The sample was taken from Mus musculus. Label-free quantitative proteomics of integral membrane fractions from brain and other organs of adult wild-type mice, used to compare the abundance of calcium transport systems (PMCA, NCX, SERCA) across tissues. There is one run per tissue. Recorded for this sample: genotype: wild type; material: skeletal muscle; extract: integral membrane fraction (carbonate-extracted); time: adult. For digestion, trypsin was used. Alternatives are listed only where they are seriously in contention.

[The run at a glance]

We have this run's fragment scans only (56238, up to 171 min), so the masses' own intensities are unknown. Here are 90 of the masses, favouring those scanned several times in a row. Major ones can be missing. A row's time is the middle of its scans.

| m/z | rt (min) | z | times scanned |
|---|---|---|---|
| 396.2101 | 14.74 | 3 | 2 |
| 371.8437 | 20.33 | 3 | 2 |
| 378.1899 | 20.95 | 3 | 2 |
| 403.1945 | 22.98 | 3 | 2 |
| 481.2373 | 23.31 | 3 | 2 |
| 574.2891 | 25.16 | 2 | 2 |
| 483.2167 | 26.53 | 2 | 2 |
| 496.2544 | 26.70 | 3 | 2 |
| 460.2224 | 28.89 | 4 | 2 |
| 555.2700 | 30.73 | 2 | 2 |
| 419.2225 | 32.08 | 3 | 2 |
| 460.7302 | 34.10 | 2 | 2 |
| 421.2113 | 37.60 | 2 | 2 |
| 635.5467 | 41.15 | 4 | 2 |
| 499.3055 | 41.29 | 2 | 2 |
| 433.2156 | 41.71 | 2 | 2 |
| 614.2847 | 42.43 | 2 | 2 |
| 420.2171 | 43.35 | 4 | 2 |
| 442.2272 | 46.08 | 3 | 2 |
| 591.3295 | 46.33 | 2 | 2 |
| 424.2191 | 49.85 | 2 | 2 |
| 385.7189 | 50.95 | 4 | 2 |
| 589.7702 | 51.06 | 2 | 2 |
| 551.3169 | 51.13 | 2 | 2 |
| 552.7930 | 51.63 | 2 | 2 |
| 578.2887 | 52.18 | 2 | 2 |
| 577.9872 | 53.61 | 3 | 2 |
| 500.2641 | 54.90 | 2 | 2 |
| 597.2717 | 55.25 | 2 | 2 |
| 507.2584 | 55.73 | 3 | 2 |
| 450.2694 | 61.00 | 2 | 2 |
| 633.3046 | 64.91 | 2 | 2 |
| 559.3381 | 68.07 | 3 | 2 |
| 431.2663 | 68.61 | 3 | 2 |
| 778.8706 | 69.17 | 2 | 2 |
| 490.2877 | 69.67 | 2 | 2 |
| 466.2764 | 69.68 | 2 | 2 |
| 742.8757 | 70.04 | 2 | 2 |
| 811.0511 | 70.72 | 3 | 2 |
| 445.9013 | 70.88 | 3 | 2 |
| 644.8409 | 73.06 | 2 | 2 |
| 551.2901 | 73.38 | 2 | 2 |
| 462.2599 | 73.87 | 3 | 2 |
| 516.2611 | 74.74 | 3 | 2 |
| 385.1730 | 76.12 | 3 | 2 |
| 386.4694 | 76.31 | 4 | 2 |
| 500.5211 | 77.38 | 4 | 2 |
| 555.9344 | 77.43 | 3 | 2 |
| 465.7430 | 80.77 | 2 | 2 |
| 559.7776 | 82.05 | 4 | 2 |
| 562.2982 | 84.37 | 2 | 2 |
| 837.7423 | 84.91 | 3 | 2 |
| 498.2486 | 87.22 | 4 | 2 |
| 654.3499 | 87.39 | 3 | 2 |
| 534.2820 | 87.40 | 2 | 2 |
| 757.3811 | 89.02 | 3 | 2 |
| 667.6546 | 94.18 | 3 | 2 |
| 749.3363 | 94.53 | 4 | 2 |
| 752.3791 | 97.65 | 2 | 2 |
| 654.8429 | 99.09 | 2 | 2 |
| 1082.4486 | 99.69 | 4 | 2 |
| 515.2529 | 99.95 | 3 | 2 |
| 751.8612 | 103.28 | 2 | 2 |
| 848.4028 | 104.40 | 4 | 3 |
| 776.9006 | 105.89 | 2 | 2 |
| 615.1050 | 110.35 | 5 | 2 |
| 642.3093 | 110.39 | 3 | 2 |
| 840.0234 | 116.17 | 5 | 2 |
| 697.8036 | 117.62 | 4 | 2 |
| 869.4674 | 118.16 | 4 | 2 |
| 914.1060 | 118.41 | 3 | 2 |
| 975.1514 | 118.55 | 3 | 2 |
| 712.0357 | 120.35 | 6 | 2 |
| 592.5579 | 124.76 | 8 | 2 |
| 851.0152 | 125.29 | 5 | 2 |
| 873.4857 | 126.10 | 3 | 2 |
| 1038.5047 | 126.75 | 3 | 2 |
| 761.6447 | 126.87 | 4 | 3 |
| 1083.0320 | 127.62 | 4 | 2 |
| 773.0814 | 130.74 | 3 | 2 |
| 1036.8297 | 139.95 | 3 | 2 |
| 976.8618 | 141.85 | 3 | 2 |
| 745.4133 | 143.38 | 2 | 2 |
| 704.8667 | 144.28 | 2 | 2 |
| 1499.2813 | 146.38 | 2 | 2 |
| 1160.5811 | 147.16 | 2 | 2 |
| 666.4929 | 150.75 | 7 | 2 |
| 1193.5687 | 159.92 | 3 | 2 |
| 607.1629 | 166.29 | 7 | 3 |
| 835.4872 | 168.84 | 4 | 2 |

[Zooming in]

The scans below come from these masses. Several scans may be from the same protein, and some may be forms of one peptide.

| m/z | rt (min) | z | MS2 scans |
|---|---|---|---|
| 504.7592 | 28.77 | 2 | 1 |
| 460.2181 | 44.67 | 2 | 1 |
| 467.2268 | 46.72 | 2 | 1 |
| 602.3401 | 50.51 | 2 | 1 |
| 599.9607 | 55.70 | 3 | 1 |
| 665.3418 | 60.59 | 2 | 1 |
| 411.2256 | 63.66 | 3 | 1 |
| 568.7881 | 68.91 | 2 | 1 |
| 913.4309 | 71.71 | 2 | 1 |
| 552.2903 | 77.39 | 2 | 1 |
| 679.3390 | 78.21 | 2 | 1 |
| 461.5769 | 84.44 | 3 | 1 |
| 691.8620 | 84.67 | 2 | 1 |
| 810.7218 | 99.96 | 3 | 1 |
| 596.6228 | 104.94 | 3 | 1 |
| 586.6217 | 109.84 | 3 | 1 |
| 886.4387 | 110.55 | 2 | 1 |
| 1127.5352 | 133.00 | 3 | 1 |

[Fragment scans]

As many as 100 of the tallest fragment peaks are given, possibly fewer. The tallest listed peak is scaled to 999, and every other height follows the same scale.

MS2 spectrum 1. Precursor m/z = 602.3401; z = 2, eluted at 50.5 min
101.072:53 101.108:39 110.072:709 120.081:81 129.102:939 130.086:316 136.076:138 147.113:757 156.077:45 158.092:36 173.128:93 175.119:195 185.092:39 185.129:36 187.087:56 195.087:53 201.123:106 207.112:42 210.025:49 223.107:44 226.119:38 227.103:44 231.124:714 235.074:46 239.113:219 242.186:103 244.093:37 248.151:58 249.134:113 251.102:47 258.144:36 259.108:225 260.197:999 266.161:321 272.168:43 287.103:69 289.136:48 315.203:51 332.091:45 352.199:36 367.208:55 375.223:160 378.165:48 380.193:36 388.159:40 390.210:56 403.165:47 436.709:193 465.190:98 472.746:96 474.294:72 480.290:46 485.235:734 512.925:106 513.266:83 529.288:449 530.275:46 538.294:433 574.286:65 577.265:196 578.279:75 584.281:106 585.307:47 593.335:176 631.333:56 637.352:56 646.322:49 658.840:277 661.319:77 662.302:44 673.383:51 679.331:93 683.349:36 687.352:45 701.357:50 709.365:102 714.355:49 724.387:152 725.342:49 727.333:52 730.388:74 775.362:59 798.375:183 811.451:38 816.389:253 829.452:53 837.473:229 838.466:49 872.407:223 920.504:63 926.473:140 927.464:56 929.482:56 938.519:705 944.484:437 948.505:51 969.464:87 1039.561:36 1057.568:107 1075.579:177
Marked peaks:
a1: 101.108
Imm-H: 110.072
y1-H2O: 129.102
y1-NH3: 130.086
Imm-Y: 136.076
y1: 147.113
internal LS-CO: 173.128
internal LS: 201.123
internal SY-CO: 223.107
internal HT: 239.113
y2-H2O: 242.186
b2-H2O: 248.151
b2-NH3: 249.134
internal SY: 251.102
y2: 260.197
b2: 266.161
internal HTL: 352.199
b3: 367.208
y3: 375.223
internal YVD: 378.165
b8^2: 472.746
y4: 474.294
b4: 480.290
b9^2: 529.288
y9^2: 538.294
precursor-H2O^2: 593.335
y5: 637.352
y6: 724.387
b6: 730.388
b7-H2O: 811.451
b7: 829.452
y7: 837.473
y8-H2O: 920.504
b8-H2O: 926.473
b8-NH3: 927.464
y8: 938.519
b8: 944.484
b9-H2O: 1039.561
b9: 1057.568
y9: 1075.579
Possible identities:
#1 KHTLSYVDIK | 99%
Source protein: Succinate dehydrogenase [ubiquinone] flavoprotein subunit, mitochondrial (Sdha, Q8K2B3)

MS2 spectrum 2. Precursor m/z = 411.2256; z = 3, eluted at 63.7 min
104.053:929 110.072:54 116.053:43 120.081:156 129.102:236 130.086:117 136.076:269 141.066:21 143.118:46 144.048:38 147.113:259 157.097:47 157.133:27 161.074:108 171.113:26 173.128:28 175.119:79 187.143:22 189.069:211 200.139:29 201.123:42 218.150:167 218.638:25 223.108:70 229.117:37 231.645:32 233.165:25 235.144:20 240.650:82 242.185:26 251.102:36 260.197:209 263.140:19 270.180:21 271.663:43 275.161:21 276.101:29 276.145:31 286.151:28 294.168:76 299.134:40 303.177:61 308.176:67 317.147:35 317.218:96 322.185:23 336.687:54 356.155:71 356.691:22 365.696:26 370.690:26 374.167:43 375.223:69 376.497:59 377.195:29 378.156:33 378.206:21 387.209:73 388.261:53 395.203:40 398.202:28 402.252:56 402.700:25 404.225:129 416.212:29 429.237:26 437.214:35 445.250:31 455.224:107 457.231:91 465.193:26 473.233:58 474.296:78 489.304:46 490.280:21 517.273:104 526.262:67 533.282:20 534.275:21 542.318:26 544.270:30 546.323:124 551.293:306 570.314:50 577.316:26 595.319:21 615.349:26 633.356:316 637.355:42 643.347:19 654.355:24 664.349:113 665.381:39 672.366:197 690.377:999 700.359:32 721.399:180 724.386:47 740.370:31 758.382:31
Relative to scan 1, this peptide measures about 27.99 Da heavier. Recurring here: that scan's y1, y2, y3, y4, y5 and y6. Shifted by that mass: scan 1's b3 to 395.203, b6 to 758.382.
Marked peaks:
Imm-H: 110.072
a1: 129.102
y1-NH3: 130.086
Imm-Y: 136.076
y1: 147.113
b1: 157.097
y2-H2O: 242.185
y2: 260.197
b2-H2O: 276.145
b6-H2O^2: 370.690
y3: 375.223
b3-H2O: 377.195
b3: 395.203
y4: 474.296
b4-H2O: 490.280
b9-H2O^2: 534.275
b5: 595.319
y5: 637.355
y6: 724.386
b6-H2O: 740.370
b6: 758.382
Possible identities:
#1 [+27.9949]-KHTLSYVDIK | 80%
#2 K[+27.9949]HTLSYVDIK | 10%
These differ only in where the modification sits.
Source protein: Succinate dehydrogenase [ubiquinone] flavoprotein subunit, mitochondrial (Sdha, Q8K2B3)

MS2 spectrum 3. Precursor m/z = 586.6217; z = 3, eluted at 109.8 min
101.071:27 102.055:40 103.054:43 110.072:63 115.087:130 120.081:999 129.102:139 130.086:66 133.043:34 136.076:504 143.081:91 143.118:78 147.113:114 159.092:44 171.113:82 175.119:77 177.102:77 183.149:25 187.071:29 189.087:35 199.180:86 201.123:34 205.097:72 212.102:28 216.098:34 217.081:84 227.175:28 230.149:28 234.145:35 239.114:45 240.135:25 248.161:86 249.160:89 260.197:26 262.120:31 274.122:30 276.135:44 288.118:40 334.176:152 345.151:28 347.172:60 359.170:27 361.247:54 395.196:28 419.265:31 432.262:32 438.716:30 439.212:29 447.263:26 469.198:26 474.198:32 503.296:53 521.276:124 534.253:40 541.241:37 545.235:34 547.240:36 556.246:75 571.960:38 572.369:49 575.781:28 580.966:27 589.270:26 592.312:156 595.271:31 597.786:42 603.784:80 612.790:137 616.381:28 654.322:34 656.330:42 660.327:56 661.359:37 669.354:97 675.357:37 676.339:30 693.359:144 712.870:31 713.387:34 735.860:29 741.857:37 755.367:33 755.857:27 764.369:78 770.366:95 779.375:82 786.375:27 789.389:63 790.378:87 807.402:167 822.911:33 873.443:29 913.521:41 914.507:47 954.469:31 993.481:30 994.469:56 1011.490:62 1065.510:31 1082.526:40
Marked peaks:
Imm-E: 102.055
a2: 115.087
Imm-F: 120.081
y1-H2O: 129.102
y1-NH3: 130.086
Imm-C(cam): 133.043
b2: 143.081
internal GL-CO: 143.118
y1: 147.113
internal GL: 171.113
internal FG-CO: 177.102
internal SE-CO: 189.087
internal LS: 201.123
internal FG: 205.097
internal NT: 216.098
internal SE: 217.081
y2-H2O: 230.149
y2: 248.161
internal FN: 262.120
internal C[+57.0215]L: 274.122
internal AFG: 276.135
internal SEA: 288.118
b4: 347.172
y3: 361.247
y7-H2O^2: 395.196
y4: 521.276
y5: 592.312
y6: 693.359
b9-H2O: 786.375
y7-H2O: 789.389
y7-NH3: 790.378
y7: 807.402
y8: 954.469
y9-H2O: 993.481
y9-NH3: 994.469
y9: 1011.490
y10: 1082.526
Possible identities:
#1 AAFGLSEAGFNTAC[+57.0215]LTK | 99%
Source protein: Succinate dehydrogenase [ubiquinone] flavoprotein subunit, mitochondrial (Sdha, Q8K2B3)

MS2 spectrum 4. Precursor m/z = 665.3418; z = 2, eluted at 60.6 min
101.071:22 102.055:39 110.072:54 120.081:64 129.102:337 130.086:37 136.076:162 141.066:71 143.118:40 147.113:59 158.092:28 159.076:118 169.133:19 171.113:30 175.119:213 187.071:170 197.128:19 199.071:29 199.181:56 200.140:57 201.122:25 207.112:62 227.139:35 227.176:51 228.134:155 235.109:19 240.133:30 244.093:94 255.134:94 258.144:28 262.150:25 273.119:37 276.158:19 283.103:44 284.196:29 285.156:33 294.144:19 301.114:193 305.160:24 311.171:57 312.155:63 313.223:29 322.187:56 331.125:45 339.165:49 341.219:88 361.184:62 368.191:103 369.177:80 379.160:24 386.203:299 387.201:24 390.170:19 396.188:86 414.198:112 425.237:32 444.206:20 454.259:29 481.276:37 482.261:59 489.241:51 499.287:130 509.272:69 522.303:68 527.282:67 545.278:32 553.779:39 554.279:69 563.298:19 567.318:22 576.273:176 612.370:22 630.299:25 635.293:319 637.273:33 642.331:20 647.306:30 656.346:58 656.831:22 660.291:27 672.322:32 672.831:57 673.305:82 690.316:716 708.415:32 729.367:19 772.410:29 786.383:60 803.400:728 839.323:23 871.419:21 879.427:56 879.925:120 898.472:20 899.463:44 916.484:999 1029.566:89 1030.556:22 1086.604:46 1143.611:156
Marked peaks:
Imm-Q: 101.071
Imm-E: 102.055
internal GI-CO: 143.118
y1-NH3: 158.092
a2: 159.076
internal GI: 171.113
y1: 175.119
b2: 187.071
internal IL-CO: 199.181
internal IN-CO: 200.140
internal IL: 227.176
internal IN: 228.134
b3: 244.093
a4: 273.119
b4-H2O: 283.103
internal GIL: 284.196
b4: 301.114
internal LIN: 341.219
y3: 361.184
a5: 386.203
b5-H2O: 396.188
b5: 414.198
y4: 489.241
a6: 499.287
b6-H2O: 509.272
b6: 527.282
y11-H2O^2: 563.298
y5: 576.273
precursor-NH3^2: 656.831
y6: 690.316
y7: 803.400
y8-H2O: 898.472
y8-NH3: 899.463
y8: 916.484
y9: 1029.566
y11: 1143.611
Possible identities:
#1 GEGGILINSQGER | 99%
Source protein: Succinate dehydrogenase [ubiquinone] flavoprotein subunit, mitochondrial (Sdha, Q8K2B3)

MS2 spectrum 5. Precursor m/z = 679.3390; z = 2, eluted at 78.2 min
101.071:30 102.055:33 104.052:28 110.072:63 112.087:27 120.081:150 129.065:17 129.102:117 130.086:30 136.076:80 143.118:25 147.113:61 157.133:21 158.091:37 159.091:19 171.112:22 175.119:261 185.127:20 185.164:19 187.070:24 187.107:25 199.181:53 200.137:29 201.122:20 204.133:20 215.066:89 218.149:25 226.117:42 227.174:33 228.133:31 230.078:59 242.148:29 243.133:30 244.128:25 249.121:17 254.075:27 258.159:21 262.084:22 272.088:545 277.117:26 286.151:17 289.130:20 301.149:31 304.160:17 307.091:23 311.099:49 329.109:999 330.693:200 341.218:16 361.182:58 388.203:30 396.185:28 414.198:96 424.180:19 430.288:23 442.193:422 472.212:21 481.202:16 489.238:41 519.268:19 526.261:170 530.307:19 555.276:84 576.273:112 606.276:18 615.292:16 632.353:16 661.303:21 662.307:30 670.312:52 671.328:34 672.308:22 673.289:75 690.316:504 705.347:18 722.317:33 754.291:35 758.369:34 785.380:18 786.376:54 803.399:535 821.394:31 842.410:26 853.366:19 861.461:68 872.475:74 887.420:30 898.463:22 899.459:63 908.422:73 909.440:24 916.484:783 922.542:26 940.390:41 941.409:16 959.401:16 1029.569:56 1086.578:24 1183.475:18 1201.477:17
Compared with scan 4, the neutral mass is about 27.99 Da heavier. Recurring here: that scan's y1, y3, y4, y5, y6, y7, y8 and y9. Shifted by that mass: scan 4's b2 to 215.066, b3 to 272.088, b4 to 329.109, b5 to 442.193, b6 to 555.276.
Marked peaks:
Imm-Q: 101.071
Imm-E: 102.055
Imm-R-NH3: 112.087
internal GI-CO: 143.118
y1-NH3: 158.091
internal GI: 171.112
y1: 175.119
a2: 187.070
internal IL-CO: 199.181
internal IN-CO: 200.137
b2: 215.066
internal IL: 227.174
internal IN: 228.133
b3-H2O: 254.075
b3: 272.088
y2-H2O: 286.151
y2: 304.160
b4-H2O: 311.099
b4: 329.109
internal LIN: 341.218
y3: 361.182
a5: 414.198
b5-H2O: 424.180
b5: 442.193
y4-NH3: 472.212
y4: 489.238
b6: 555.276
y5: 576.273
y6-H2O: 672.308
y6-NH3: 673.289
y6: 690.316
y7-NH3: 786.376
y7: 803.399
y8-NH3: 899.459
y8: 916.484
y9: 1029.569
Possible identities:
#1 [+27.9949]-GEGGILINSQGER | 90%
Source protein: Succinate dehydrogenase [ubiquinone] flavoprotein subunit, mitochondrial (Sdha, Q8K2B3)

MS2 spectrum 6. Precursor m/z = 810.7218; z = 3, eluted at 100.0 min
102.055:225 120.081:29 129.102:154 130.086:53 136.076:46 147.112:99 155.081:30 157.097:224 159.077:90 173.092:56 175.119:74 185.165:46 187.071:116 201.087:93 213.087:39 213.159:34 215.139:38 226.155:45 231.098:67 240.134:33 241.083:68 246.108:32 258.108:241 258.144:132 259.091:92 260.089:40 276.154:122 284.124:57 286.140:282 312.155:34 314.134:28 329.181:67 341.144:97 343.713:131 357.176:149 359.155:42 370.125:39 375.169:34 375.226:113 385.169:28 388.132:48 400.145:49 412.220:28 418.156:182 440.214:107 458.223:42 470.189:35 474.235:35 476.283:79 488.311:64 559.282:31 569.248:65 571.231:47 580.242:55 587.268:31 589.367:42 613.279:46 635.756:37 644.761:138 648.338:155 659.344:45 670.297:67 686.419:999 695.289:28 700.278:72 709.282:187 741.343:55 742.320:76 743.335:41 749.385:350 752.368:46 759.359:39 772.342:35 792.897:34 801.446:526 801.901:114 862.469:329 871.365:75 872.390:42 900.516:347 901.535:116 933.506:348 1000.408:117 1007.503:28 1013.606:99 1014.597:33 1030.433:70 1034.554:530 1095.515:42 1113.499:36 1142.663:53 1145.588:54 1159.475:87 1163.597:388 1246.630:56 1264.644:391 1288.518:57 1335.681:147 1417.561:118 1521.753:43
Marked peaks:
Imm-E: 102.055
b2: 159.077
y1: 175.119
b3: 246.108
internal SGD: 260.089
internal VDP: 312.155
y6^2: 343.713
internal EEE-H2O: 370.125
internal EEE: 388.132
b5-H2O: 400.145
b5: 418.156
y4: 476.283
b11-H2O^2: 571.231
b11^2: 580.242
y5: 589.367
internal PKEEE: 613.279
b12-H2O^2: 635.756
b12^2: 644.761
y6: 686.419
b13-H2O^2: 700.278
b13^2: 709.282
internal PKEEEE: 742.320
b8: 772.342
y7: 801.446
y8: 900.516
y9: 1013.606
b10: 1030.433
b11: 1159.475
b12: 1288.518
b13: 1417.561
Possible identities:
#1 TGSGDPKEEEEEELVDPLTTVR | 99%
Source protein: Cytochrome b-c1 complex subunit 6, mitochondrial (Uqcrh, P99028)

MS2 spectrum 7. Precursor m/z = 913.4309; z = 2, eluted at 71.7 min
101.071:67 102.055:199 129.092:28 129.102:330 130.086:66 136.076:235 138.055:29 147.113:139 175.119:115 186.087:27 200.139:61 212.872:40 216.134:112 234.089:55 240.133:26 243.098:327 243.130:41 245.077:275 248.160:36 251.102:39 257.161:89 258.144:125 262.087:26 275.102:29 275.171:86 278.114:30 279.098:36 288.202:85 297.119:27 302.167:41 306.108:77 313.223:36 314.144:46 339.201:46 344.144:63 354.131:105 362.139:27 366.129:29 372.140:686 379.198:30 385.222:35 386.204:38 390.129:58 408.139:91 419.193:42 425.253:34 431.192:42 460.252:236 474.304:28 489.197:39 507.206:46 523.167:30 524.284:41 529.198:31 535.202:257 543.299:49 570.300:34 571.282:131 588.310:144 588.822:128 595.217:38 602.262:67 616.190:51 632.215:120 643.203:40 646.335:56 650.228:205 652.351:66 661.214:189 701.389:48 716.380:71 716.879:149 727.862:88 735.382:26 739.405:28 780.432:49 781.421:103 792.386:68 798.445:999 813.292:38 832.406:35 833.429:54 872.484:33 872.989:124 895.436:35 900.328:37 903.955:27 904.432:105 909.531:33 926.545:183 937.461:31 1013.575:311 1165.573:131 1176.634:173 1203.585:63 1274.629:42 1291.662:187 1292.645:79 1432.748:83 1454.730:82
Marked peaks:
Imm-Q: 101.071
Imm-E: 102.055
y1-H2O: 129.102
y1-NH3: 130.086
Imm-Y: 136.076
y1: 147.113
internal QG: 186.087
internal SK: 216.134
b2: 243.098
internal DE: 245.077
internal YS: 251.102
y2-H2O: 257.161
y2-NH3: 258.144
y2: 275.171
internal YD: 279.098
internal QGQ: 314.144
internal PIQ: 339.201
a3: 344.144
b3-H2O: 354.131
internal DYS: 366.129
b3: 372.140
internal YSK: 379.198
y3-H2O: 385.222
y3-NH3: 386.204
internal DEY-H2O: 390.129
internal DEY: 408.139
y4: 460.252
a4: 507.206
internal DEYD: 523.167
internal PIQGQ: 524.284
b4: 535.202
y5-NH3: 571.282
y5: 588.310
y10^2: 588.822
b5-H2O: 632.215
y11^2: 646.335
b5: 650.228
y6: 701.389
y12^2: 727.862
y7-NH3: 781.421
y13^2: 792.386
y7: 798.445
b6: 813.292
b7: 900.328
precursor-H2O^2: 904.432
y8: 926.545
y9: 1013.575
y10: 1176.634
y11-NH3: 1274.629
y11: 1291.662
y12: 1454.730
Possible identities:
#1 [+27.9949]-VDEYDYSKPIQGQQK | 90%
Source protein: Succinate dehydrogenase [ubiquinone] flavoprotein subunit, mitochondrial (Sdha, Q8K2B3)

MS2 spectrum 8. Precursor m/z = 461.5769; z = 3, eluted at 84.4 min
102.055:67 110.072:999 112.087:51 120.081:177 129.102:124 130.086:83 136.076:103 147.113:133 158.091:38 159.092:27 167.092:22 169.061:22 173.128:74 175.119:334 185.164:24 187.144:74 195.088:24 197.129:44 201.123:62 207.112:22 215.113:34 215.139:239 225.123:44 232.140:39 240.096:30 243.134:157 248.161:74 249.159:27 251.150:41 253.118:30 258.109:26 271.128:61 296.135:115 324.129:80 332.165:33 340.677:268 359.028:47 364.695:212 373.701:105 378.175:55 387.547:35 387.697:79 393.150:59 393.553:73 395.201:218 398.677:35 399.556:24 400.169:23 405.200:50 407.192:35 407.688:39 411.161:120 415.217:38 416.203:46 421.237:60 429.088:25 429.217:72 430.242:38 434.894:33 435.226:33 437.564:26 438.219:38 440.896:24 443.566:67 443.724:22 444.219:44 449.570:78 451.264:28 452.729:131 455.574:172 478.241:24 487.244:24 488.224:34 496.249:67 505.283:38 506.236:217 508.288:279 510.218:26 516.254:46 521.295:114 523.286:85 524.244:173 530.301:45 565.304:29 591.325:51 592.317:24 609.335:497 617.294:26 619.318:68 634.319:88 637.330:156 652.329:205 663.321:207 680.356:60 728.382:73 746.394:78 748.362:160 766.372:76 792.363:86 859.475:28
Marked peaks:
a1: 102.055
Imm-H: 110.072
Imm-R-NH3: 112.087
Imm-Y: 136.076
y1-NH3: 158.091
internal GH-CO: 167.092
b2-H2O: 169.061
internal SL-CO: 173.128
y1: 175.119
internal TL-CO: 187.144
internal GH: 195.088
internal TL-H2O: 197.129
internal SL: 201.123
y2-NH3: 215.113
internal TL: 215.139
y2: 232.140
internal LH: 251.150
a3: 296.135
b3: 324.129
y6-H2O^2: 364.695
y6^2: 373.701
y3-NH3: 378.175
b7^2: 387.697
b4-H2O: 393.150
y3: 395.201
y10^3: 399.556
b4: 411.161
y7-H2O^2: 421.237
b8-H2O^2: 429.217
y7^2: 430.242
internal TLYG: 435.226
b8^2: 438.219
internal HSLL: 451.264
precursor-H2O^3: 455.574
a5: 496.249
b5-H2O: 506.236
y4: 508.288
y9-H2O^2: 521.295
b5: 524.244
y9^2: 530.301
y5-H2O: 591.325
y5: 609.335
b6-H2O: 619.318
b6: 637.330
y6-H2O: 728.382
y6: 746.394
y7: 859.475
Possible identities:
#1 [+27.9949]-TGHSLLHTLYGR | 85%
#2 other | 15%
Source protein: Succinate dehydrogenase [ubiquinone] flavoprotein subunit, mitochondrial (Sdha, Q8K2B3)

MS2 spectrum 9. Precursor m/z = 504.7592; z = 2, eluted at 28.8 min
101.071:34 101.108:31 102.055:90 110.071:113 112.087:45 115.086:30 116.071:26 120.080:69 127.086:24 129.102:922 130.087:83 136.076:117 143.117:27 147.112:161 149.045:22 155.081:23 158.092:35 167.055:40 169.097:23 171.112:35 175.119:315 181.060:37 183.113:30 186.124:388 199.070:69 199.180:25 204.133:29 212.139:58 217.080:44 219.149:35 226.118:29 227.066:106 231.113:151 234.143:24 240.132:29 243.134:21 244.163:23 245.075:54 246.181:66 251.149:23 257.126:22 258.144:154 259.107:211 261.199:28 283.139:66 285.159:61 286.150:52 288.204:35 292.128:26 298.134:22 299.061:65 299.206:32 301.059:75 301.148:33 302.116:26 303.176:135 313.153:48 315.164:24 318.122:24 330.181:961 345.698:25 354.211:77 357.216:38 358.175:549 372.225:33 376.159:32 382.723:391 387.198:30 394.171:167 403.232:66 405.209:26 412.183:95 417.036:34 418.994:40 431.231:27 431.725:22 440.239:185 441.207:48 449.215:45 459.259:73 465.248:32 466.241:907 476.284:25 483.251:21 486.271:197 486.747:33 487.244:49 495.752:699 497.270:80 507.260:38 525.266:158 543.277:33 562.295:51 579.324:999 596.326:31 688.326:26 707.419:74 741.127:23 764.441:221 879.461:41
Marked peaks:
Imm-Q: 101.071
Imm-K: 101.108
a1: 102.055
Imm-R-NH3: 112.087
Imm-Y: 136.076
y1-NH3: 158.092
y1: 175.119
internal GK: 186.124
a2: 217.080
b2-H2O: 227.066
b2: 245.075
y2-NH3: 286.150
internal YQ: 292.128
internal GKI: 299.206
internal DGK: 301.148
y2: 303.176
y5-NH3^2: 345.698
y5^2: 354.211
y6^2: 382.723
b4-H2O: 412.183
y7-H2O^2: 431.231
y7-NH3^2: 431.725
y7^2: 440.239
y3-NH3: 449.215
y3: 466.241
precursor-H2O^2: 495.752
b5-H2O: 525.266
b5: 543.277
y4-NH3: 562.295
y4: 579.324
b6-H2O: 688.326
y5: 707.419
y6: 764.441
y7: 879.461
Possible identities:
#1 EDGKIYQR | 99%
Source protein: Succinate dehydrogenase [ubiquinone] flavoprotein subunit, mitochondrial (Sdha, Q8K2B3)

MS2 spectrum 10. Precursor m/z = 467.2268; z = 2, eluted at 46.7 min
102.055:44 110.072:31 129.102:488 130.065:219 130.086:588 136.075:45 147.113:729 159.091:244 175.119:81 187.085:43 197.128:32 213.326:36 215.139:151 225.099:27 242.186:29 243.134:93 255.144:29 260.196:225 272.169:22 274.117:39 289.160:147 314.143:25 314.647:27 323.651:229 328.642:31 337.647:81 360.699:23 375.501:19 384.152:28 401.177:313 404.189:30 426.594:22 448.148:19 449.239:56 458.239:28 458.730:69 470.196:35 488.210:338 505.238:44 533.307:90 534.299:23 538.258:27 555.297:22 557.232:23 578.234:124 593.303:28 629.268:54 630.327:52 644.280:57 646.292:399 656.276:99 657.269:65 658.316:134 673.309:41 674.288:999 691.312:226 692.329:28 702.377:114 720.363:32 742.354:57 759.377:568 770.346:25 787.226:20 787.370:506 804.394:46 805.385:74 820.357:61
Marked peaks:
Imm-E: 102.055
y1: 175.119
a2: 215.139
b2: 243.134
y2: 289.160
y5-NH3^2: 337.647
y3: 404.189
y4: 578.234
y5-H2O: 673.309
y5-NH3: 674.288
y5: 691.312
y6: 820.357
Possible identities:
#1 LELC[+71.0371]DNR | 90%
Source protein: Cytochrome b-c1 complex subunit 6, mitochondrial (Uqcrh, P99028)

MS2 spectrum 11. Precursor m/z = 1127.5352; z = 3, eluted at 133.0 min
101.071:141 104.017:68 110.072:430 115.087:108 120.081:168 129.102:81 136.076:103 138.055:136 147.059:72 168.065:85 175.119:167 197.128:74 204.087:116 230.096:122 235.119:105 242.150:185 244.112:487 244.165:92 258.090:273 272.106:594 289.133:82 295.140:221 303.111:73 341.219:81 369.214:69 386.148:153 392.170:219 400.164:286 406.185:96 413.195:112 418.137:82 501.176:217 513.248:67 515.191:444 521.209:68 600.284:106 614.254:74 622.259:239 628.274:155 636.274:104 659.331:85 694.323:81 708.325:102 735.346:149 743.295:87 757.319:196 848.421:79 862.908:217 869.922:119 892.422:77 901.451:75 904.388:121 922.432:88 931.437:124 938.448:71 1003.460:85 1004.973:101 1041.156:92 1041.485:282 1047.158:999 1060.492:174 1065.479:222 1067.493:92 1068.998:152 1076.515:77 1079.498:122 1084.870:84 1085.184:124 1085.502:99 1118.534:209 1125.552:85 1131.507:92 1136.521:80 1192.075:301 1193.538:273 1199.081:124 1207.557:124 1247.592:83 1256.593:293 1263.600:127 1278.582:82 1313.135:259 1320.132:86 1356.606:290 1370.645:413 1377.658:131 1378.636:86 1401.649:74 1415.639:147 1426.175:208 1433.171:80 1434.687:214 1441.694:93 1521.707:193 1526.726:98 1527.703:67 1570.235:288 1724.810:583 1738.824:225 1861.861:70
Marked peaks:
a2: 101.071
Imm-H: 110.072
Imm-F: 120.081
Imm-Y: 136.076
y1: 175.119
internal HP: 235.119
b3: 242.150
internal PC[+71.0371]-CO: 244.112
internal PC[+71.0371]: 272.106
internal C[+71.0371]Q: 303.111
internal PTGI: 369.214
y3: 392.170
internal PC[+71.0371]Q: 400.164
internal QFH: 413.195
internal C[+71.0371]QD: 418.137
b5: 513.248
internal PC[+71.0371]QD: 515.191
y4: 521.209
y5: 622.259
internal PC[+71.0371]QDL: 628.274
y6: 735.346
internal PC[+71.0371]QDLE: 757.319
y7: 848.421
y16^2: 862.908
y17-H2O^2: 922.432
y17^2: 931.437
y18^2: 1004.973
y27^3: 1047.158
y19-NH3^2: 1060.492
y9: 1065.479
y19^2: 1068.998
y20^2: 1118.534
y10: 1136.521
y21^2: 1192.075
y11: 1193.538
y22-H2O^2: 1247.592
y22^2: 1256.593
y23^2: 1313.135
y12: 1356.606
y24^2: 1370.645
y25-NH3^2: 1426.175
y25^2: 1434.687
y26^2: 1521.707
y14: 1526.726
y27^2: 1570.235
y16: 1724.810
y17: 1861.861
Possible identities:
#1 AGLPC[+71.0371]QDLEFVQFHPTGIYGAGC[+57.0215]LITEGC[+57.0215]R | 90%
Source protein: Succinate dehydrogenase [ubiquinone] flavoprotein subunit, mitochondrial (Sdha, Q8K2B3)

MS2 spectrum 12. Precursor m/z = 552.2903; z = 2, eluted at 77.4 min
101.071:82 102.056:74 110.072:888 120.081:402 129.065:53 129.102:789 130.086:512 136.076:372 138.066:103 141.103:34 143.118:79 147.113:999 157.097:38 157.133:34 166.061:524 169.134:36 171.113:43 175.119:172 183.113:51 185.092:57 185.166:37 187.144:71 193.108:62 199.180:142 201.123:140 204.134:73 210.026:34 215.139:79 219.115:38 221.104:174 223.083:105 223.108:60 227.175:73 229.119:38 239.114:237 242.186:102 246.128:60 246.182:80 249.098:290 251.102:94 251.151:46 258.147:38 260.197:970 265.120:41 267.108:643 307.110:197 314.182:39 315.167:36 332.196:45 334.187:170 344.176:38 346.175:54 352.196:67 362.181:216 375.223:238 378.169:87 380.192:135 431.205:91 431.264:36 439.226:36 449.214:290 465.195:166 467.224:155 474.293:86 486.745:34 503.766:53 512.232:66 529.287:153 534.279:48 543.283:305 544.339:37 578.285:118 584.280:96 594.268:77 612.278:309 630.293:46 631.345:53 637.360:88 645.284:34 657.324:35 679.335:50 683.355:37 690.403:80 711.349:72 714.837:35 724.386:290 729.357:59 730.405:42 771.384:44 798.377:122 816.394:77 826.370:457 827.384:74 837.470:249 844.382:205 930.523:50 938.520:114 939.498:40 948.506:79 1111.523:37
Compared with scan 1, the neutral mass is about 100.10 Da lighter. The peaks in common include that scan's y1, y2, y3, y4, y5, y6, y7 and y8. Moved by the same mass: scan 1's b2 to 166.061 (b1 here), b3 to 267.108 (b2 here), b4 to 380.192 (b3 here), b6 to 630.293 (b5 here), b7 to 729.357 (b6 here).
Marked peaks:
Imm-H: 110.072
y1-H2O: 129.102
y1-NH3: 130.086
Imm-Y: 136.076
a1: 138.066
y1: 147.113
b1: 166.061
internal LS-H2O: 183.113
internal TL-CO: 187.144
internal LS: 201.123
internal TL: 215.139
internal SY-CO: 223.108
internal DI: 229.119
a2: 239.114
y2-H2O: 242.186
b2-H2O: 249.098
internal SY: 251.102
y2: 260.197
b2: 267.108
a3: 352.196
b3-H2O: 362.181
y3: 375.223
b3: 380.192
b4-H2O: 449.214
internal SYVD: 465.195
b4: 467.224
y4: 474.293
precursor-H2O^2: 543.283
b5-H2O: 612.278
b5: 630.293
y5: 637.360
b6-H2O: 711.349
y6: 724.386
b6: 729.357
b7-H2O: 826.370
y7: 837.470
b7: 844.382
y8: 938.520
Possible identities:
#1 [+27.9949]-HTLSYVDIK | 90%
Source protein: Succinate dehydrogenase [ubiquinone] flavoprotein subunit, mitochondrial (Sdha, Q8K2B3)

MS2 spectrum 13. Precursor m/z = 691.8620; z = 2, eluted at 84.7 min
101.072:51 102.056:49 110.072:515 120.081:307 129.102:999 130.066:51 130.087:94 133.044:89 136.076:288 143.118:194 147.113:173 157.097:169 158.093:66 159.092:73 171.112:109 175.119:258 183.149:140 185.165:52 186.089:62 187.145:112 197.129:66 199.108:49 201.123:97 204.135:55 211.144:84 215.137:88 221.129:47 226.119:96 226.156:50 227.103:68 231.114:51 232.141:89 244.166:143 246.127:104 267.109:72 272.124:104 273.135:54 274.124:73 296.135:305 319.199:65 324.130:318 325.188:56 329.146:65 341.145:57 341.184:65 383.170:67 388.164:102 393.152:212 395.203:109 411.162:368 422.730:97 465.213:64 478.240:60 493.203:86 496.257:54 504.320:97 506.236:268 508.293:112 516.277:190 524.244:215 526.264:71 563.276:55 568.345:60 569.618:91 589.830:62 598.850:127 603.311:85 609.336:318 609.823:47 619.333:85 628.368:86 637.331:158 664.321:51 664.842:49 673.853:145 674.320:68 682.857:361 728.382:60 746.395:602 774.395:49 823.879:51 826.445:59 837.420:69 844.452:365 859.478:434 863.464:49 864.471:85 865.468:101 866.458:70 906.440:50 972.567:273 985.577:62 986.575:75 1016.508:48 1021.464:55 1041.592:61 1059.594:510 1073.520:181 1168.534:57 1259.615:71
Marked peaks: -
Possible identities: not identified

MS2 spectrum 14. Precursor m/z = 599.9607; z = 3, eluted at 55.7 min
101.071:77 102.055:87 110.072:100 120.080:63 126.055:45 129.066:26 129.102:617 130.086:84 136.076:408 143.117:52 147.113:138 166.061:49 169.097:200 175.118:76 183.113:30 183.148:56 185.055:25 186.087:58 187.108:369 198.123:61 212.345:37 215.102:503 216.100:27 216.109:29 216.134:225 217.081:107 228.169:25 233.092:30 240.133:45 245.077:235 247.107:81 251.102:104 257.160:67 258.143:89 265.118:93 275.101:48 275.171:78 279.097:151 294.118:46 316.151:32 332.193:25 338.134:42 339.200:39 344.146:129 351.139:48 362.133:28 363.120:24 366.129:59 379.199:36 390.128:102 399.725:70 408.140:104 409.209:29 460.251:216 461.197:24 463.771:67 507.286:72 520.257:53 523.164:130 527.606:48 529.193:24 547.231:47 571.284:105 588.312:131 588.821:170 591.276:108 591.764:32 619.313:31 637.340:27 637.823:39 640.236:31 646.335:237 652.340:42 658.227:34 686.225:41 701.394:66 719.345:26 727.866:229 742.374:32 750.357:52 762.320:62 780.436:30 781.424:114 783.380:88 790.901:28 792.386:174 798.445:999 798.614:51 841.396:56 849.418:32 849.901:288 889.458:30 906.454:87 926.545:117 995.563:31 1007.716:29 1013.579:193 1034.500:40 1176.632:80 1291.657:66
Relative to scan 7, the neutral mass is about 27.99 Da lighter. Shared peaks include scan 7's y8, y9, y10, y10^2, y11, y11^2, y12^2 and y13^2. Moved by the same mass: that scan's b3 to 344.146.
Marked peaks:
Imm-Q: 101.071
Imm-E: 102.055
y1-H2O: 129.102
y1-NH3: 130.086
Imm-Y: 136.076
y1: 147.113
internal QG: 186.087
a2: 187.108
internal SK-H2O: 198.123
b2: 215.102
internal SK: 216.134
internal DE-CO: 217.081
internal YS-H2O: 233.092
internal DE: 245.077
internal YS: 251.102
y2-H2O: 257.160
y2-NH3: 258.143
y2: 275.171
internal YD: 279.097
a3: 316.151
internal PIQ: 339.200
b3: 344.146
internal DYS: 366.129
internal YSK: 379.199
internal DEY-H2O: 390.128
y7^2: 399.725
internal DEY: 408.140
y4: 460.251
y8^2: 463.771
y9^2: 507.286
internal DEYD: 523.164
internal YDYS: 529.193
y5-NH3: 571.284
y5: 588.312
y10^2: 588.821
y11-NH3^2: 637.823
y11^2: 646.335
internal PIQGQQ: 652.340
y6: 701.394
y12-NH3^2: 719.345
y12^2: 727.866
y7-NH3: 781.424
y13-H2O^2: 783.380
y13^2: 792.386
y7: 798.445
y14-NH3^2: 841.396
y14^2: 849.901
y8: 926.545
y9-H2O: 995.563
y9: 1013.579
y10: 1176.632
y11: 1291.657
Possible identities:
#1 VDEYDYSKPIQGQQK | 99%
Source protein: Succinate dehydrogenase [ubiquinone] flavoprotein subunit, mitochondrial (Sdha, Q8K2B3)

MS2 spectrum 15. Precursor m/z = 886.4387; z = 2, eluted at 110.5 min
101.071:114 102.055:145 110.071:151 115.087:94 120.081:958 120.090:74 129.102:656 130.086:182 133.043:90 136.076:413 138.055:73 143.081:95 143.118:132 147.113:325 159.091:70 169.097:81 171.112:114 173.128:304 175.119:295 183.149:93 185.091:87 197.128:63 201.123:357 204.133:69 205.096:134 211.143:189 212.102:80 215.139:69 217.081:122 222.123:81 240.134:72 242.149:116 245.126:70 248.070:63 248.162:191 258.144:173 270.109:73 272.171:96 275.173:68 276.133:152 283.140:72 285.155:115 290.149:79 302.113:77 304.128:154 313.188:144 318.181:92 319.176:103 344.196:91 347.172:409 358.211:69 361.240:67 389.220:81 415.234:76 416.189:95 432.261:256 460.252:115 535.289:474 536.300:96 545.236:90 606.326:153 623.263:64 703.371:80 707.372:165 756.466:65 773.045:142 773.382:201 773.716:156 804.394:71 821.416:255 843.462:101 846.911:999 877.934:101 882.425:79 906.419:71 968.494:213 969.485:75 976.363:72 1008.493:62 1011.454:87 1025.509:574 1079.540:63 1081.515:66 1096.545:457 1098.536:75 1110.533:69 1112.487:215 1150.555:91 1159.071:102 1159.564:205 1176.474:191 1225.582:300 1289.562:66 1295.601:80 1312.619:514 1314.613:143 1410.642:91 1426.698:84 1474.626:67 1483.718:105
Relative to scan 3, this peptide measures about 14.02 Da heavier. Recurring here: that scan's b2, b4, y1, y2 and y3. Moved by the same mass: that scan's y4 to 535.289, y5 to 606.326, y6 to 707.372, y7 to 821.416, y8 to 968.494.
Marked peaks:
Imm-E: 102.055
a2: 115.087
Imm-F: 120.081
y1-H2O: 129.102
y1-NH3: 130.086
b2: 143.081
y1: 147.113
internal GLS-H2O: 240.134
y2: 248.162
internal GLS: 258.144
internal AFG: 276.133
b3: 290.149
internal FGL: 318.181
a4: 319.176
b4: 347.172
y3: 361.240
internal AFGL: 389.220
a5: 432.261
b5: 460.252
y4: 535.289
y5: 606.326
y6: 707.372
b9: 804.394
y7: 821.416
precursor-NH3^2: 877.934
y8: 968.494
y9-NH3: 1008.493
y9: 1025.509
y10: 1096.545
y11: 1225.582
y12-NH3: 1295.601
y12: 1312.619
Possible identities:
#1 AAFGLSEAGFNTAC[+71.0371]LTK | 90%
Source protein: Succinate dehydrogenase [ubiquinone] flavoprotein subunit, mitochondrial (Sdha, Q8K2B3)

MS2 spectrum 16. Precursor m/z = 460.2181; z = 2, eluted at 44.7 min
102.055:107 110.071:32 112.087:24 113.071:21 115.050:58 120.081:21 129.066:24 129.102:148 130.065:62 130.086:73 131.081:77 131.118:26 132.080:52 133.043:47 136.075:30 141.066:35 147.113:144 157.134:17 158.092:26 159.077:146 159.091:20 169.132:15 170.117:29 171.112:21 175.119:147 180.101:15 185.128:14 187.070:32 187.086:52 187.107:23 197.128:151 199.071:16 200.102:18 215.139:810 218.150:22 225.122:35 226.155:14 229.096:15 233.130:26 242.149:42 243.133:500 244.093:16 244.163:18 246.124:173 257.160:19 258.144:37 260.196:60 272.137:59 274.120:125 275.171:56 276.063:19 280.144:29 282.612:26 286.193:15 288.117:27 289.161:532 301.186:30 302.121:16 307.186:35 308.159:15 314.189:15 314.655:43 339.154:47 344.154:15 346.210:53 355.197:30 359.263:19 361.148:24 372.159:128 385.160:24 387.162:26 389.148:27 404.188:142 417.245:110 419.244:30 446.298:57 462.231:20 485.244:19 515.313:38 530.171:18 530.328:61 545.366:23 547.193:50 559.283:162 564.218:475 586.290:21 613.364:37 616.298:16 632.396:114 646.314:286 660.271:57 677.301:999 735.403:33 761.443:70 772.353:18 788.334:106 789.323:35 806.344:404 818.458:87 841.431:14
Relative to scan 10, this peptide measures about 14.02 Da lighter. Recurring here: that scan's b2, y1, y2 and y3. Shifted by that mass: that scan's y4 to 564.218, y5 to 677.301, y6 to 806.344.
Marked peaks:
Imm-E: 102.055
Imm-R-NH3: 112.087
Imm-C(cam): 133.043
y1-NH3: 158.092
y1: 175.119
a2: 215.139
b2-H2O: 225.122
b2: 243.133
y2-NH3: 272.137
internal LC[+57.0215]: 274.120
internal C[+57.0215]D: 276.063
y4^2: 282.612
y2: 289.161
y5^2: 339.154
y3-NH3: 387.162
internal LC[+57.0215]D: 389.148
y3: 404.188
y4-NH3: 547.193
y4: 564.218
y5-NH3: 660.271
y5: 677.301
y6-H2O: 788.334
y6-NH3: 789.323
y6: 806.344
Possible identities:
#1 LELC[+57.0215]DNR | 99%
Source protein: Cytochrome b-c1 complex subunit 6, mitochondrial (Uqcrh, P99028)

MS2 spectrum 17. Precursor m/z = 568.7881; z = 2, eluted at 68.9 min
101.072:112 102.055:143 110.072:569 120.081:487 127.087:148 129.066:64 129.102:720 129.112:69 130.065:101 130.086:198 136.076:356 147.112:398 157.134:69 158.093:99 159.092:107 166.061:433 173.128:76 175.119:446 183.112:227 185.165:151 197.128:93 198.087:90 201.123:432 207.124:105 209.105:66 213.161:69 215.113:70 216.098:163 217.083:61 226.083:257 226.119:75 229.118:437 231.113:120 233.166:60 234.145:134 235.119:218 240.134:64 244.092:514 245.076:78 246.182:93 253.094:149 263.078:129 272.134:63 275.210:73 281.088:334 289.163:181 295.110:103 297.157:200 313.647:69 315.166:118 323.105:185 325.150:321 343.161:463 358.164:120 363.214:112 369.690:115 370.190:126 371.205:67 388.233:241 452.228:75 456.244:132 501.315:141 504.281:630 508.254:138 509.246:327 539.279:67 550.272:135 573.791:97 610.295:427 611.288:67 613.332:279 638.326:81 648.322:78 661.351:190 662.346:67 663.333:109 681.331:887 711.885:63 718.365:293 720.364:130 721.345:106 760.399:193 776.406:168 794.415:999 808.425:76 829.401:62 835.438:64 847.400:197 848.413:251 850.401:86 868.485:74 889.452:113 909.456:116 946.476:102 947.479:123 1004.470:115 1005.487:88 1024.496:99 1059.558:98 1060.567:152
Marked peaks:
Imm-R: 129.112
Imm-Y: 136.076
y1-NH3: 158.093
y1: 175.119
y2-NH3: 215.113
a2: 216.098
b2-H2O: 226.083
b2: 244.092
a3: 315.166
b3-H2O: 325.150
b3: 343.161
y4: 452.228
b4: 456.244
y5: 509.246
y6: 610.295
y7: 681.331
y8-H2O: 776.406
y8: 794.415
Possible identities:
#1 [+27.9949]-NTVIATGGYGR | 80%
#2 NT[+27.9949]VIATGGYGR | 5%
#3 other | 15%
These differ only in where the modification sits.
Source protein: Succinate dehydrogenase [ubiquinone] flavoprotein subunit, mitochondrial (Sdha, Q8K2B3)

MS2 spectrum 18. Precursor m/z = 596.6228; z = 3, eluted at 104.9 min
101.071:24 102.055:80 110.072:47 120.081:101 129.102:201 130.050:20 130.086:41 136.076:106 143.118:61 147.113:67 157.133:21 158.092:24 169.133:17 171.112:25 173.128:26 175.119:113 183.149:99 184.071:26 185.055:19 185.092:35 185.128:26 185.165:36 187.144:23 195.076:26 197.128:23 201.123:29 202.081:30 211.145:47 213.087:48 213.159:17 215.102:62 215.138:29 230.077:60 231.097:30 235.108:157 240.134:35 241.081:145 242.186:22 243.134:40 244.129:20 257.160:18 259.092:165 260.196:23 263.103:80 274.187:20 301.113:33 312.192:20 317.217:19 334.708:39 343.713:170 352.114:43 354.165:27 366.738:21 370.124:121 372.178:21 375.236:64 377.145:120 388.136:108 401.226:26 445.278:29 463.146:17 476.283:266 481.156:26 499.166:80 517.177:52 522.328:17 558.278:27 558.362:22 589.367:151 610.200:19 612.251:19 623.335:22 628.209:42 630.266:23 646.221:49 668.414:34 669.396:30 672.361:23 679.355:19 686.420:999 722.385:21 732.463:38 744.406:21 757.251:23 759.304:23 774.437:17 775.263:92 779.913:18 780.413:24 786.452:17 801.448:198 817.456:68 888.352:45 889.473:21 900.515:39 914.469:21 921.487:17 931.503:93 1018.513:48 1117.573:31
Against scan 6, this peptide measures about 642.30 Da lighter. The peaks in common include that scan's y1, y4, y5, y6, y6^2, y7 and y8. Shifted by that mass: scan 6's b10 to 388.136 (b3 here), b11 to 517.177 (b4 here), b12 to 646.221 (b5 here), b13 to 775.263 (b6 here).
Marked peaks:
a1: 102.055
y1-NH3: 158.092
internal TV-CO: 173.128
y1: 175.119
internal PL-CO: 183.149
internal DP-CO: 185.092
internal LV-CO: 185.165
internal LT-CO: 187.144
internal LT-H2O: 197.128
internal TV: 201.123
internal PL: 211.145
internal DP: 213.087
internal LV: 213.159
internal VD: 215.102
internal LT: 215.138
a2: 231.097
b2-H2O: 241.081
internal EL: 243.134
y2-NH3: 257.160
b2: 259.092
y2: 274.187
internal PLT: 312.192
y6-H2O^2: 334.708
y6^2: 343.713
internal EEL-H2O: 354.165
b3-H2O: 370.124
internal EEL: 372.178
y3: 375.236
b3: 388.136
y7^2: 401.226
y4: 476.283
b4-H2O: 499.166
b4: 517.177
y5: 589.367
b5-H2O: 628.209
b5: 646.221
y6-H2O: 668.414
y6-NH3: 669.396
y6: 686.420
b6-H2O: 757.251
b6: 775.263
y7: 801.448
b7: 888.352
y8: 900.515
Possible identities:
#1 EEEEEELVDPLTTVR | 99%
Source protein: Cytochrome b-c1 complex subunit 6, mitochondrial (Uqcrh, P99028)

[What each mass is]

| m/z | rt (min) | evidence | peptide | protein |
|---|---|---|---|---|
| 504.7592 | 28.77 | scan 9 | EDGKIYQR | Sdha |
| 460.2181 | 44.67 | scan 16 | LELC[+57.0215]DNR | Uqcrh |
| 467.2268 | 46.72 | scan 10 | LELC[+71.0371]DNR | Uqcrh |
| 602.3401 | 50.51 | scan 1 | KHTLSYVDIK | Sdha |
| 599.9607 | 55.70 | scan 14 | VDEYDYSKPIQGQQK | Sdha |
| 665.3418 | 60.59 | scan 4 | GEGGILINSQGER | Sdha |
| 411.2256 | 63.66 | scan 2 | [+27.9949]-KHTLSYVDIK (site uncertain) | Sdha |
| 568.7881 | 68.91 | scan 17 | [+27.9949]-NTVIATGGYGR (site uncertain) | Sdha |
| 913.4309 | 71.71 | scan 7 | [+27.9949]-VDEYDYSKPIQGQQK | Sdha |
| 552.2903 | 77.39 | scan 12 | [+27.9949]-HTLSYVDIK | Sdha |
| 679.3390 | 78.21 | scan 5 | [+27.9949]-GEGGILINSQGER | Sdha |
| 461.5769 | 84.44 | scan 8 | [+27.9949]-TGHSLLHTLYGR | Sdha |
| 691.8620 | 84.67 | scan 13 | unknown | - |
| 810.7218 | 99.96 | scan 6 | TGSGDPKEEEEEELVDPLTTVR | Uqcrh |
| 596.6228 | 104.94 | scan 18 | EEEEEELVDPLTTVR | Uqcrh |
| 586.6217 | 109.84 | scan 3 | AAFGLSEAGFNTAC[+57.0215]LTK | Sdha |
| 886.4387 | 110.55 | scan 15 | AAFGLSEAGFNTAC[+71.0371]LTK | Sdha |
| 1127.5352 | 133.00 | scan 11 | AGLPC[+71.0371]QDLEFVQFHPTGIYGAGC[+57.0215]LITEGC[+57.0215]R | Sdha |

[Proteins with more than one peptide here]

- Scans 1, 2, 3, 4, 5, 7, 8, 9, 11, 12, 14, 15 and 17: 9 peptides of Succinate dehydrogenase [ubiquinone] flavoprotein subunit, mitochondrial (Sdha, Q8K2B3). These scans cover residues 76-92, 164-171, 196-207, 251-261, 283-325, 601-615 and 624-633 of its 664 residues.
- Scans 6, 10, 16 and 18: 3 peptides of Cytochrome b-c1 complex subunit 6, mitochondrial (Uqcrh, P99028). These scans cover residues 11-32 and 48-54 of its 89 residues.